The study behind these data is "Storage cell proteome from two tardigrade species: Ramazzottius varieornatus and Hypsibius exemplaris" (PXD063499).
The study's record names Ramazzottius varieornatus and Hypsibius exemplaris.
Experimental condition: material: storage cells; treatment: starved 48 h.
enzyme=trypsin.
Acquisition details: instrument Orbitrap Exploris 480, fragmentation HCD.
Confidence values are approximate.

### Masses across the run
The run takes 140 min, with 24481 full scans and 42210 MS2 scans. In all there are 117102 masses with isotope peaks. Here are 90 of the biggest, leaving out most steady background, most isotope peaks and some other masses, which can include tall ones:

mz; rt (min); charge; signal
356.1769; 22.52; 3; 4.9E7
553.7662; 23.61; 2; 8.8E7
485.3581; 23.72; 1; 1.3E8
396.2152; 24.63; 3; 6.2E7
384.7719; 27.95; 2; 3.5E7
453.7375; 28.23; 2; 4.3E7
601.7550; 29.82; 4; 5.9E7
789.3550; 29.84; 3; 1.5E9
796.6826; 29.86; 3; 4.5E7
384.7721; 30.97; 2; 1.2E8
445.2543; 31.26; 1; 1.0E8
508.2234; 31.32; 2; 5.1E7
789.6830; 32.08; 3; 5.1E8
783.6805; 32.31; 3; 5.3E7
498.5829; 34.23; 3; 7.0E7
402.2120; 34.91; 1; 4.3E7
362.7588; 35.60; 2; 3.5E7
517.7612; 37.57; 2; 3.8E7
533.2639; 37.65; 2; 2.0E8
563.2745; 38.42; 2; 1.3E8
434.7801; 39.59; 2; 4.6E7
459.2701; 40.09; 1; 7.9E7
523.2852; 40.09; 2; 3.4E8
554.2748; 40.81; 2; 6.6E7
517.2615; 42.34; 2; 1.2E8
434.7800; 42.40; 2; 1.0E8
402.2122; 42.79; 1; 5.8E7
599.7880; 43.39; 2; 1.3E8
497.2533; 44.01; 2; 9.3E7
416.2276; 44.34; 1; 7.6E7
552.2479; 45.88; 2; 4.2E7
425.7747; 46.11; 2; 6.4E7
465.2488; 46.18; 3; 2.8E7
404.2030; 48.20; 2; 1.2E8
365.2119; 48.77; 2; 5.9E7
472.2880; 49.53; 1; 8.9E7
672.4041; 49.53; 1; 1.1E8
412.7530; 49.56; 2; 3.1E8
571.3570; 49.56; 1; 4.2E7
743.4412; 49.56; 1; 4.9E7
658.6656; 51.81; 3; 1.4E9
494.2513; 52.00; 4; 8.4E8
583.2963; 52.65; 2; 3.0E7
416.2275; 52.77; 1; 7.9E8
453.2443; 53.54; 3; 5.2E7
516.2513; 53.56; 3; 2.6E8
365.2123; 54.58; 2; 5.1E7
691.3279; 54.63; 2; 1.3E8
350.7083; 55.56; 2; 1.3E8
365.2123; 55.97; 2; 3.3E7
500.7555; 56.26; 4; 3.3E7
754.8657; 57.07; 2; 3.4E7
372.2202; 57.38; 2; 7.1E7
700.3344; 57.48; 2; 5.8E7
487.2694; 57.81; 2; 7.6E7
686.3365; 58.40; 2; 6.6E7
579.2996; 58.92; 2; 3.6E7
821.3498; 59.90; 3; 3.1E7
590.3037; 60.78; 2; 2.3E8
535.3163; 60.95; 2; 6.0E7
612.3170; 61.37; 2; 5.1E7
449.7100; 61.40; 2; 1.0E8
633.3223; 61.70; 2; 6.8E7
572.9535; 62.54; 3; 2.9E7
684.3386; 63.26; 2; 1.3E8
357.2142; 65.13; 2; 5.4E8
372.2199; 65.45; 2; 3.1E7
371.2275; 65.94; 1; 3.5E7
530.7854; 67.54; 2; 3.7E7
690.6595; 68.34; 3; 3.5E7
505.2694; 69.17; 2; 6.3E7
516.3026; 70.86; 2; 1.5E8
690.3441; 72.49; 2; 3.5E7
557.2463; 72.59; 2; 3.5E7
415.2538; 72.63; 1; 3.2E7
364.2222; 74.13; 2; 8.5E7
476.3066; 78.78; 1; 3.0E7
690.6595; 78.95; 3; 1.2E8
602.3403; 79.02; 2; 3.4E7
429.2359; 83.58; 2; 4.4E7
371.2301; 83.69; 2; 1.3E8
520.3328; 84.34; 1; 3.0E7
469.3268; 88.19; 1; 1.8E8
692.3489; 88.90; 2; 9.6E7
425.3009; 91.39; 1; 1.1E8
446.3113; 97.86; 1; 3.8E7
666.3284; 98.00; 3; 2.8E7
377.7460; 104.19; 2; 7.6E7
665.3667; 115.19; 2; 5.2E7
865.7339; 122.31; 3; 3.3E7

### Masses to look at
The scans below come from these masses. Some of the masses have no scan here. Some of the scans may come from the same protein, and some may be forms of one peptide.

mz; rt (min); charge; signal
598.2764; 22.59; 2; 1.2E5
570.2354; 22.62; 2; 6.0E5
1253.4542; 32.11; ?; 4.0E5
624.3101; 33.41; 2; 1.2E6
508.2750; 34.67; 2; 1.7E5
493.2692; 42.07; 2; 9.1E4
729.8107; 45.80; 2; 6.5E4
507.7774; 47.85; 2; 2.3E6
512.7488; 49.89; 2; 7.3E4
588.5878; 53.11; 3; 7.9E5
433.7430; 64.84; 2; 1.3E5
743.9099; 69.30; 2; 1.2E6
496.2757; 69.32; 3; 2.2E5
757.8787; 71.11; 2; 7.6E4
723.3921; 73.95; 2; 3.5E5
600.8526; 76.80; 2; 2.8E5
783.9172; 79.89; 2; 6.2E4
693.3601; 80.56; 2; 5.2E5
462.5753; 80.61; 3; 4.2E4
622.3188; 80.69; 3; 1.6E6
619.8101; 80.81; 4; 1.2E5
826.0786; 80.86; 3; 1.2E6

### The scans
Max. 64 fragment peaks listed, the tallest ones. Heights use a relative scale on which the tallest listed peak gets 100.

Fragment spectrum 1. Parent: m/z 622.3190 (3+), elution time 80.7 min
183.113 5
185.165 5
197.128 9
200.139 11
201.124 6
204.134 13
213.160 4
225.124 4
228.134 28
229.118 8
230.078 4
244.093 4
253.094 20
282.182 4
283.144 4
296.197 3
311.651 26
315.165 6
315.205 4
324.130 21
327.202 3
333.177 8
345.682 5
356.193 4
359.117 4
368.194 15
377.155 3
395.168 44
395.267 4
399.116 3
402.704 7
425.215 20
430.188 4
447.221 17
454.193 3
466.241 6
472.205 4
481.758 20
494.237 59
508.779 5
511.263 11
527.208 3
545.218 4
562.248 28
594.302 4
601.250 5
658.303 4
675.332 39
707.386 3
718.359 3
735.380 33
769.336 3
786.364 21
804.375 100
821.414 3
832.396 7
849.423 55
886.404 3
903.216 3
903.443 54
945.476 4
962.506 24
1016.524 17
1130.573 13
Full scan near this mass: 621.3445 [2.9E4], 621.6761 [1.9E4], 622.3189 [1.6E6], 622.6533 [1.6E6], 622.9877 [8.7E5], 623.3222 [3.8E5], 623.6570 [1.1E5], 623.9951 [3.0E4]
Assignments:
  804.38 y7
  494.24 b5
  849.42 b8
  903.44 y8
  395.17 b4
  675.33 y6
  735.38 b7
  228.13 internal VQ
  562.25 y5
  311.65 b6++
  962.51 b9
  786.36 y7-H2O
  324.13 b3
  253.09 b2
  425.22 b8++
  481.76 b9++
  1016.52 y9
  447.22 y4
  368.19 b7++
  1130.57 y10
  204.13 y2
  200.14 internal VQ-CO
  229.12 internal VE
  333.18 y3
  832.40 b8-NH3
  201.12 internal VE-CO
  315.17 y3-H2O
  466.24 a5
  185.17 internal LV-CO
  213.16 internal LV
  545.22 y5-NH3
  472.21 internal ELDN
  658.30 y6-NH3
  244.09 internal NE
  356.19 internal QIN
  230.08 internal DN
  945.48 b9-NH3
  377.16 b4-H2O
  707.39 a7
  718.36 b7-NH3
  327.20 internal NLV
ID: DHAAVQINLVELDNEGK
Match confidence: 0.99
Competing matches: none
From: Small ribosomal subunit protein eS21 (BV898_11123, A0A1W0WHD7)

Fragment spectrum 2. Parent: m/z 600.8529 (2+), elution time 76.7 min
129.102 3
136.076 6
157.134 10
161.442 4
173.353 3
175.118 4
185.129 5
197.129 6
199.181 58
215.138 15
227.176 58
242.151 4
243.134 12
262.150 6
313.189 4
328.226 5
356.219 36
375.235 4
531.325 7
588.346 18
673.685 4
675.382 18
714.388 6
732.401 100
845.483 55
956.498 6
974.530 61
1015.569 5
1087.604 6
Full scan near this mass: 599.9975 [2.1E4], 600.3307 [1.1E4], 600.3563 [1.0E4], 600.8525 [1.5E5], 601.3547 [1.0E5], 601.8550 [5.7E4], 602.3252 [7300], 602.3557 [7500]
Assignments:
  732.40 y8
  974.53 y10
  199.18 a2
  227.18 b2
  845.48 y9
  356.22 b3
  675.38 y7
  588.35 y6
  215.14 internal LE-CO
  243.13 internal LE
  531.33 y5
  262.15 y2
  1087.60 y11
  714.39 y8-H2O
  328.23 a3
  175.12 y1
  375.24 y3
ID: LLEIGSGGVISR
Match confidence: 0.99
Competing matches: none
From: Nicotinamide N-methyltransferase (BV898_14992, A0A9X6RJU1)

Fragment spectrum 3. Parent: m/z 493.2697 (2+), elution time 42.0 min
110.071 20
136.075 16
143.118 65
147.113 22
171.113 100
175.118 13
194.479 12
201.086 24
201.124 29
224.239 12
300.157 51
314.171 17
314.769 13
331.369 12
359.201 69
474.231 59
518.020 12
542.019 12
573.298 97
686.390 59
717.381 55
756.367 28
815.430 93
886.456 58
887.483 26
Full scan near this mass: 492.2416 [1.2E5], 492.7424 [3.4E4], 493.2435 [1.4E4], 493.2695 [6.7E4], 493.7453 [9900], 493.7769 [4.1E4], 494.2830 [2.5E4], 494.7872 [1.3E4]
Assignments:
  171.11 b2
  573.30 y5
  815.43 y7
  359.20 y3
  143.12 a2
  686.39 y6
  474.23 y4
  886.46 y8
  300.16 b3
  201.09 internal AE
  314.17 internal AEI
  175.12 y1
ID: VAEIVDSPR
Match confidence: 0.99
Competing matches: none
From: NADH dehydrogenase [ubiquinone] flavoprotein 2, mitochondrial (BV898_13272, A0A1W0WBC6)

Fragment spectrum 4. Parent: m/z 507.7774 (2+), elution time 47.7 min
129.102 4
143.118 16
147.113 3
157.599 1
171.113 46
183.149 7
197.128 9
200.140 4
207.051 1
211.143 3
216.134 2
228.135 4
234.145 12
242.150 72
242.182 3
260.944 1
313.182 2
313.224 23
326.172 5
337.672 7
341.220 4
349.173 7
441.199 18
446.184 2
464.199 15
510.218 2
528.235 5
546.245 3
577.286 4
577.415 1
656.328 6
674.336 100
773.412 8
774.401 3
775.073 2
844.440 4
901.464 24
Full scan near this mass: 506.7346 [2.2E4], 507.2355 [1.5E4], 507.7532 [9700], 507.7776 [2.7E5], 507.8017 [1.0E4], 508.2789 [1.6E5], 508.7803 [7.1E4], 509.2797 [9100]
Assignments: none made
ID: unidentified

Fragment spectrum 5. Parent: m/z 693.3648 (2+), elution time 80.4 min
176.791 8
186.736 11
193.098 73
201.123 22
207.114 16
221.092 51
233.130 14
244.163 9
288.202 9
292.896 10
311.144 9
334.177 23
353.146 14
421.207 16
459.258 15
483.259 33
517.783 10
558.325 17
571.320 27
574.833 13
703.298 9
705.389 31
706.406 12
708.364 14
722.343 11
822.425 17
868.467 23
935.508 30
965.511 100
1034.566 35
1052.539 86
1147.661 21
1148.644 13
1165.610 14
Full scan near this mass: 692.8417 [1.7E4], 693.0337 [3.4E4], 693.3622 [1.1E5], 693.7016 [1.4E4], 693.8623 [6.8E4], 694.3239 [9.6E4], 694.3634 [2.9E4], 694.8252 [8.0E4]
Assignments:
  965.51 y8
  1052.54 y9
  193.10 a2
  221.09 b2
  483.26 y8++
  705.39 y6
  334.18 b3
  868.47 y7
  201.12 internal IS
  558.33 y5
  421.21 b4
  459.26 y4
  1165.61 y10
  244.16 y2
ID: GYISPYFVNTPK
Match confidence: 0.90
Competing matches: none
From: Heat shock protein 60 (BV898_06826, A0A1W0WVE7)

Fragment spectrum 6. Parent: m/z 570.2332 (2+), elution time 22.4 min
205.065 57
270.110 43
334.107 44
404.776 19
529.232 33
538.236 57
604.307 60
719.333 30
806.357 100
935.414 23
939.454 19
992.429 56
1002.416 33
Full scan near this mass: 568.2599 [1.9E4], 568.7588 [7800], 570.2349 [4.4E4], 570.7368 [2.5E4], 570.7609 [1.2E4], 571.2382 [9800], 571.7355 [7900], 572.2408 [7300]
Assignments:
  604.31 y5
  538.24 precursor-CH4SO++
  205.07 b2
  992.43 y9
  334.11 b3
  270.11 b3-CH4SO
  719.33 y6
  935.41 y8
ID: M(+15.99)GESDDSINR
Match confidence: 0.99
Competing matches: none
From: Small ribosomal subunit protein eS21 (BV898_11123, A0A1W0WHD7)

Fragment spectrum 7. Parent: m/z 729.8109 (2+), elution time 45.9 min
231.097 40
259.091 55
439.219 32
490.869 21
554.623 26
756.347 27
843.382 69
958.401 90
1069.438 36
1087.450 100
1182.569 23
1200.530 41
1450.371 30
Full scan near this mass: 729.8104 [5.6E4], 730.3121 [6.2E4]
Assignments:
  1087.45 y9
  958.40 y8
  843.38 y7
  259.09 b2
  1200.53 y10
  231.10 a2
  1069.44 y9-H2O
  439.22 y3
  756.35 y6
ID: EEIEDSTSEYEK
Match confidence: 0.99
Competing matches: none
From: Heat shock protein 60 (BV898_06826, A0A1W0WVE7)

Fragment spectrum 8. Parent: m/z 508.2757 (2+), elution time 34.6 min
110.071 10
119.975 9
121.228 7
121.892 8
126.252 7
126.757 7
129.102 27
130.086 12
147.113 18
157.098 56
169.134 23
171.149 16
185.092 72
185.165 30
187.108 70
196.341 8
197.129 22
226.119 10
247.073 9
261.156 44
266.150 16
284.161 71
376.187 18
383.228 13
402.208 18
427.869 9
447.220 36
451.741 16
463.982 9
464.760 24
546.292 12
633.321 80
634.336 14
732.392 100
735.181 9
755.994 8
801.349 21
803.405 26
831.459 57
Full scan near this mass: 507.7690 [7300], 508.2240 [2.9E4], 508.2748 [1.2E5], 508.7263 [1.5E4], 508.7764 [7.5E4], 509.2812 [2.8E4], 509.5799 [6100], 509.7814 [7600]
Assignments:
  732.39 y7
  633.32 y6
  185.09 b2
  284.16 b3
  187.11 internal VS
  831.46 y8
  157.10 a2
  261.16 y2
  447.22 y4
  129.10 y1-H2O
  464.76 y9++
  169.13 internal PV-CO
  197.13 internal PV
  147.11 y1
  376.19 y3
  266.15 b3-H2O
  383.23 b4
  546.29 y5
  130.09 y1-NH3
ID: SPVVSVADNK
Match confidence: 0.99
Competing matches: none
From: Uncharacterized protein (BV898_08626, A0A1W0WPU3)

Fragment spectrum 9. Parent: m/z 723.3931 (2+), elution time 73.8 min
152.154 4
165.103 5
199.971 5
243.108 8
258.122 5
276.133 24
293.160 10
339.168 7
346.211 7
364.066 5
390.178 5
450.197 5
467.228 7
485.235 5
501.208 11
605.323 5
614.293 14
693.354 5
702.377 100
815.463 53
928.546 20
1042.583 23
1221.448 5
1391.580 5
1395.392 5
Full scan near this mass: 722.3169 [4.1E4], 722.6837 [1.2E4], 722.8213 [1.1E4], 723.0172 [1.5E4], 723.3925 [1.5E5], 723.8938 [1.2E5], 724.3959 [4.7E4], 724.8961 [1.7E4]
Assignments:
  702.38 y8
  815.46 y9
  276.13 b3
  1042.58 y11
  928.55 y10
  614.29 b6-NH3
  501.21 b5-NH3
  243.11 internal QN
  346.21 y4
  485.24 internal PASTGA
  605.32 y7
  258.12 b3-H2O
  390.18 internal FQN
ID: GAFQNIIPASTGAAK
Match confidence: 0.99
Competing matches: none
From: Glyceraldehyde-3-phosphate dehydrogenase (RvY_09238-1, A0A1D1VB48, Ramazzottius varieornatus)

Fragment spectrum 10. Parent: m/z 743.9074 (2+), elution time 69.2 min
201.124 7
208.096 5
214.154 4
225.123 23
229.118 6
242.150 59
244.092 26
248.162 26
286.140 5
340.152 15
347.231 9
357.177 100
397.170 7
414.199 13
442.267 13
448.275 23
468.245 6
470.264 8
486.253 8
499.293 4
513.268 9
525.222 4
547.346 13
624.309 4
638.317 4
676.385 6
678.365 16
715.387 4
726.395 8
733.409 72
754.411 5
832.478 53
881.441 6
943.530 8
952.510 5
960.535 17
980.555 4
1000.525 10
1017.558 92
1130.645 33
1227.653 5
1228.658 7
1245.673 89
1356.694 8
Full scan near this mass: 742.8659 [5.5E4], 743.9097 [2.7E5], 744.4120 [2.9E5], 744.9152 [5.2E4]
Assignments:
  357.18 b3
  1017.56 y10
  1245.67 y12
  733.41 y7
  242.15 b2
  832.48 y8
  1130.65 y11
  244.09 internal QD
  248.16 y2
  448.28 y4
  225.12 b2-NH3
  960.54 y9
  678.37 y13-H2O++
  340.15 b3-NH3
  414.20 internal QDLG
  547.35 y5
  442.27 a4
  1000.53 y10-NH3
  347.23 y3
  470.26 b4
  1356.69 y13-NH3
  1228.66 y12-NH3
  201.12 internal VT
  676.39 y6
  229.12 internal DL
  286.14 internal DLG
  1227.65 y12-H2O
  754.41 b7
  638.32 b6-NH3
  214.15 a2
ID: LQDLGQVGEVTVTK
Match confidence: 0.99
Competing matches: none
From: Heat shock protein 60 (BV898_06826, A0A1W0WVE7)

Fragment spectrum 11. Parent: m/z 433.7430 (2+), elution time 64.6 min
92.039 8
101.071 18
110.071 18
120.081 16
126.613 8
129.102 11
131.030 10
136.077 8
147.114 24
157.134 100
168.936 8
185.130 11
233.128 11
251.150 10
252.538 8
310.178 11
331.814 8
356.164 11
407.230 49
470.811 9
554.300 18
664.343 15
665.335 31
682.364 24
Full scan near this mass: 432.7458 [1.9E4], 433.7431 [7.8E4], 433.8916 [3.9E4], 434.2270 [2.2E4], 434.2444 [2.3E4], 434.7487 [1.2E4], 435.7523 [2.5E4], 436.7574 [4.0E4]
Assignments:
  157.13 a2
  407.23 y3
  665.34 y5-NH3
  147.11 y1
  682.36 y5
  554.30 y4
  101.07 Q immonium
  120.08 F immonium
  310.18 y2
  185.13 b2
  129.10 y1-H2O
  136.08 Y immonium
ID: ALQFPYK
Match confidence: 0.90
Competing matches: none
From: Uncharacterized protein (BV898_12005, A0A1W0WF03)

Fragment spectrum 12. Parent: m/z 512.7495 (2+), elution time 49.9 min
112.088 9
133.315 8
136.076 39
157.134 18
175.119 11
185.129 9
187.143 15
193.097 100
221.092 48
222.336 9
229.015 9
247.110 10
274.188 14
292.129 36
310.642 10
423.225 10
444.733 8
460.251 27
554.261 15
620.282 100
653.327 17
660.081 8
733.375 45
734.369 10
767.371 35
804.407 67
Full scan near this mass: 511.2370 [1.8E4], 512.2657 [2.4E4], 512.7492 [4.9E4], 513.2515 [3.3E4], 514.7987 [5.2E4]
Assignments:
  193.10 a2
  620.28 y5
  804.41 y7
  221.09 b2
  136.08 Y immonium
  292.13 b3
  460.25 y4
  157.13 internal AI-CO
  274.19 y2
  175.12 y1
  310.64 y5++
  185.13 internal AI
  112.09 R-NH3 immonium
ID: GYAIC(+57.02)GEVR
Match confidence: 0.99
Competing matches: none
From: Small ribosomal subunit protein eS21 (BV898_11123, A0A1W0WHD7)

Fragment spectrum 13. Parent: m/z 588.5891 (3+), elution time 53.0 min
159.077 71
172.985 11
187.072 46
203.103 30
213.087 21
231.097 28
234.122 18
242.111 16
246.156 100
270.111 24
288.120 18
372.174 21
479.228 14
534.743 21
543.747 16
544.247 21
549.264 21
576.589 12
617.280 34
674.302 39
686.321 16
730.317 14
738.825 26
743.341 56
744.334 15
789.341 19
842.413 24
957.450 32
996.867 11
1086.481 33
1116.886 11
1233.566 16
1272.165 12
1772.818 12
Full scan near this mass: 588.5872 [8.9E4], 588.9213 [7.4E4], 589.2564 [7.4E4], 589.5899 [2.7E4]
Assignments:
  246.16 y2
  159.08 a2
  743.34 y7
  187.07 b2
  674.30 y12++
  617.28 y11++
  1086.48 y10
  957.45 y9
  203.10 internal TE-CO
  231.10 internal TE
  738.83 y13++
  270.11 b3-H2O
  842.41 y8
  549.26 y5
  534.74 y10-H2O++
  213.09 internal TE-H2O
  372.17 y7++
  544.25 y10++ iso1
  789.34 y14++
  288.12 b3
  686.32 y6
  543.75 y10++
  1233.57 y11
  479.23 y9++
  730.32 y13-NH3++
ID: DATENFEDVGHSTDAR
Match confidence: 0.99
Competing matches: none
From: Cytochrome b5 (BV898_03955, A0A1W0X3Y6)

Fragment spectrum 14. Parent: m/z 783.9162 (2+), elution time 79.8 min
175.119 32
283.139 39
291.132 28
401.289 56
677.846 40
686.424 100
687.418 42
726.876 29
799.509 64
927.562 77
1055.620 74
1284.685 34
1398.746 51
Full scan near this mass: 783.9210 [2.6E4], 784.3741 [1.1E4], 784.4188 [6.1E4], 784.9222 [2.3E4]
Assignments:
  686.42 y6
  927.56 y8
  1055.62 y9
  799.51 y7
  401.29 y3
  1398.75 y12
  283.14 b3
  1284.69 y11
  175.12 y1
  726.88 y13-NH3++
ID: PANNDQQLGIDIIR
Match confidence: 0.99
Competing matches: none
From: Heat shock protein 60 (BV898_06826, A0A1W0WVE7)

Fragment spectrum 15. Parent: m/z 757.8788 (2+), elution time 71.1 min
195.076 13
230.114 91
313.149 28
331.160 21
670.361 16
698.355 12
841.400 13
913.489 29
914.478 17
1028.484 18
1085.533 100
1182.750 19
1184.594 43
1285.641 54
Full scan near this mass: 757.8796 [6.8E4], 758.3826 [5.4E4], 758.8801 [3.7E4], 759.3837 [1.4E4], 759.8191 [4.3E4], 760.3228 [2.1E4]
Assignments:
  1085.53 y10
  230.11 b2
  1285.64 y12
  1184.59 y11
  913.49 y8
  313.15 b3-H2O
  331.16 b3
  670.36 y5
  698.36 y13-H2O++
ID: TQTVGDSGVNYFVK
Match confidence: 0.90
Competing matches: none
From: Cystatin domain-containing protein (BV898_14771, A0A9X6NBJ9)

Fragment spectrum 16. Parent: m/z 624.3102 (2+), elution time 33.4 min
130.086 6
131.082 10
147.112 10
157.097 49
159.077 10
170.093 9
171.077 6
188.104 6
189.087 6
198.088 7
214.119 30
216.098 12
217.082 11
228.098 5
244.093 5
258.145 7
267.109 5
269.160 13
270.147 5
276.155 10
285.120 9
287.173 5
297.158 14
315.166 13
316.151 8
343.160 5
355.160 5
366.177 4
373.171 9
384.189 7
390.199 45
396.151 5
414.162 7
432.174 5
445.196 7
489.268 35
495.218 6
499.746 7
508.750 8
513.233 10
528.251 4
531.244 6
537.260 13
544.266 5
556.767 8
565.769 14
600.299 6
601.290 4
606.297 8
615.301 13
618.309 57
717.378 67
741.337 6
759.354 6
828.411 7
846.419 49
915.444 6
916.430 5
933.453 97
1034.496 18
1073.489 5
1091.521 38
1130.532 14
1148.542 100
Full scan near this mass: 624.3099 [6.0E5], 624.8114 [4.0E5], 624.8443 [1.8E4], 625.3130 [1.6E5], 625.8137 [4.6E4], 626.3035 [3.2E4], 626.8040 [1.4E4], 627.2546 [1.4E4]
Assignments:
  1148.54 y11
  933.45 y8
  717.38 y6
  618.31 y5
  846.42 y7
  157.10 b2
  390.20 y3
  1091.52 y10
  489.27 y4
  214.12 b3
  1034.50 y9
  565.77 y11-H2O++
  297.16 b4-H2O
  1130.53 y11-H2O
  615.30 precursor-H2O++
  315.17 b4
  537.26 y10-H2O++
  216.10 internal GGT
  217.08 internal SE
  513.23 b6-H2O
  147.11 y1
  276.16 y2
  159.08 internal GT
  131.08 internal GT-CO
  373.17 y3-NH3
  508.75 y9-H2O++
  316.15 internal SEV
  198.09 internal GGT-H2O
  828.41 y7-H2O
  384.19 b5-H2O
  445.20 internal SEVE
  258.15 y2-H2O
  600.30 y5-H2O
  915.44 y8-H2O
  130.09 y1-NH3
  189.09 internal TS
  741.34 b8-H2O
  759.35 b8
  531.24 b6
  171.08 internal TS-H2O
  244.09 internal NE
  287.17 a4
  343.16 internal EVN
  916.43 y8-NH3
ID: VGGTSEVEVNEK
Match confidence: 0.99
Competing matches: none
From: Heat shock protein 60 (BV898_06826, A0A1W0WVE7)

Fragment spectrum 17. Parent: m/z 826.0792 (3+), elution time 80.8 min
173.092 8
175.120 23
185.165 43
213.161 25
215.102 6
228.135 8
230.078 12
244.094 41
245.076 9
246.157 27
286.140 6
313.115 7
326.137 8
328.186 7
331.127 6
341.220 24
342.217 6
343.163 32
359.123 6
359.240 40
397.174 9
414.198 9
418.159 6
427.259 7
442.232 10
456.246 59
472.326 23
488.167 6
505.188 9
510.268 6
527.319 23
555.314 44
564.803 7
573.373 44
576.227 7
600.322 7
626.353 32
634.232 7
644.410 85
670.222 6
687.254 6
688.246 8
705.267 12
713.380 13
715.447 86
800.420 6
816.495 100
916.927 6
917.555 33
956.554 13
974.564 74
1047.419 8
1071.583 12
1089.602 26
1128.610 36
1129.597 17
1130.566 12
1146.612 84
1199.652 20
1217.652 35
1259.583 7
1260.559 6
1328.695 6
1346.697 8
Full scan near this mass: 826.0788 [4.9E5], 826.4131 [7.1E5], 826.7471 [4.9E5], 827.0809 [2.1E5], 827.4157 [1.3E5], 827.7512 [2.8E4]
Assignments:
  816.50 y8
  715.45 y7
  644.41 y6
  1146.61 y12
  974.56 y10
  456.25 b4
  555.31 b5
  573.37 y5
  185.17 a2
  244.09 internal QD
  359.24 y3
  1128.61 y12-H2O
  1217.65 y13
  626.35 b6
  343.16 internal VQD
  246.16 y2
  1089.60 y11
  213.16 b2
  341.22 b3
  472.33 y4
  527.32 a5
  175.12 y1
  1199.65 y13-H2O
  1129.60 y12-NH3
  956.55 y10-H2O
  713.38 b7
  230.08 internal ND
  1071.58 y11-H2O
  442.23 internal VQDV
  245.08 internal DE
  414.20 internal QDVA
  228.14 internal VQ
  1346.70 y14
  173.09 internal TA
  564.80 y12-H2O++
  600.32 y13-H2O++
  313.12 internal TND-H2O
  1259.58 b12
  215.10 internal DV
  800.42 b8
  342.22 y3-NH3
  331.13 internal TND
  916.93 y19-H2O++
  1328.70 y14-H2O
  418.16 internal STND
  359.12 internal NDE
  286.14 internal DVA
ID: LVQDVASSTNDEAGDGTTAATILAR
Match confidence: 0.99
Competing matches: none
From: Heat shock protein 60 (BV898_06826, A0A1W0WVE7)

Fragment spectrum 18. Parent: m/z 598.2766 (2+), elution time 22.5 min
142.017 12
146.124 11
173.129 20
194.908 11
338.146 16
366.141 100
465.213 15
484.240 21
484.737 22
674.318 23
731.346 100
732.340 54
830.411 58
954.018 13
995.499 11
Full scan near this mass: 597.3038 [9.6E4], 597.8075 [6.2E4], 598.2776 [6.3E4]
Assignments:
  366.14 b3
  731.35 y7
  830.41 y8
  674.32 y6
  484.74 y9++ iso1
  484.24 y9++
  338.15 a3
  465.21 b4
ID: (+42.01)-GEHVGGNEAQR
Match confidence: 0.90
Competing matches: none
From: ATP-dependent 6-phosphofructokinase (BV898_04921, A0A1W0X131)

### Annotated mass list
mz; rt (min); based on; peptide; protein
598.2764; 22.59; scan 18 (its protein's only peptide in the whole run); (+42.01)-GEHVGGNEAQR; ATP-dependent 6-phosphofructokinase (A0A1W0X131) (rests on one peptide)
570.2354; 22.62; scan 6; M(+15.99)GESDDSINR; Small ribosomal subunit protein eS21 (A0A1W0WHD7)
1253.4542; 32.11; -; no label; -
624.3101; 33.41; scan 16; VGGTSEVEVNEK; Heat shock protein 60 (A0A1W0WVE7)
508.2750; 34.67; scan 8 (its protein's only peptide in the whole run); SPVVSVADNK; Uncharacterized protein (A0A1W0WPU3) (rests on one peptide)
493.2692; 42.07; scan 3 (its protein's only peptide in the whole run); VAEIVDSPR; NADH dehydrogenase [ubiquinone] flavoprotein 2, mitochondrial (A0A1W0WBC6) (rests on one peptide)
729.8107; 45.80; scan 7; EEIEDSTSEYEK; Heat shock protein 60 (A0A1W0WVE7)
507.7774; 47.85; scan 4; no label; -
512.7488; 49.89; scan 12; GYAIC(+57.02)GEVR; Small ribosomal subunit protein eS21 (A0A1W0WHD7)
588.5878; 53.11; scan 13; DATENFEDVGHSTDAR; Cytochrome b5 (A0A1W0X3Y6)
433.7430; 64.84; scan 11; ALQFPYK; Uncharacterized protein (A0A1W0WF03)
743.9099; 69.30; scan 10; LQDLGQVGEVTVTK; Heat shock protein 60 (A0A1W0WVE7)
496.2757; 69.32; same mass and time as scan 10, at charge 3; LQDLGQVGEVTVTK; Heat shock protein 60 (A0A1W0WVE7)
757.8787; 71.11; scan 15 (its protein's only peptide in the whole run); TQTVGDSGVNYFVK; Cystatin domain-containing protein (A0A9X6NBJ9) (rests on one peptide)
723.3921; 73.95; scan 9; GAFQNIIPASTGAAK; Glyceraldehyde-3-phosphate dehydrogenase (A0A1D1VB48)
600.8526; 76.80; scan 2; LLEIGSGGVISR; Nicotinamide N-methyltransferase (A0A9X6RJU1)
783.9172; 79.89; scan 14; PANNDQQLGIDIIR; Heat shock protein 60 (A0A1W0WVE7)
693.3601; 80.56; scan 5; GYISPYFVNTPK; Heat shock protein 60 (A0A1W0WVE7)
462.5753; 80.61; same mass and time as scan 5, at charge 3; GYISPYFVNTPK; Heat shock protein 60 (A0A1W0WVE7)
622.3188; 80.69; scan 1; DHAAVQINLVELDNEGK; Small ribosomal subunit protein eS21 (A0A1W0WHD7)
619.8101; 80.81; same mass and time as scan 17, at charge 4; LVQDVASSTNDEAGDGTTAATILAR; Heat shock protein 60 (A0A1W0WVE7)
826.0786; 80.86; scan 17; LVQDVASSTNDEAGDGTTAATILAR; Heat shock protein 60 (A0A1W0WVE7)

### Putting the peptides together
- Scans 1, 6 and 12: 3 peptides of Small ribosomal subunit protein eS21 (BV898_11123, A0A1W0WHD7). These scans cover residues 98-114, 121-129 and 131-140 of its 152 residues.
- Scans 5, 7, 10, 14, 16 and 17: 6 peptides of Heat shock protein 60 (BV898_06826, A0A1W0WVE7). These scans cover residues 83-107, 208-219, 325-338, 362-373, 392-403 and 442-455 of its 562 residues.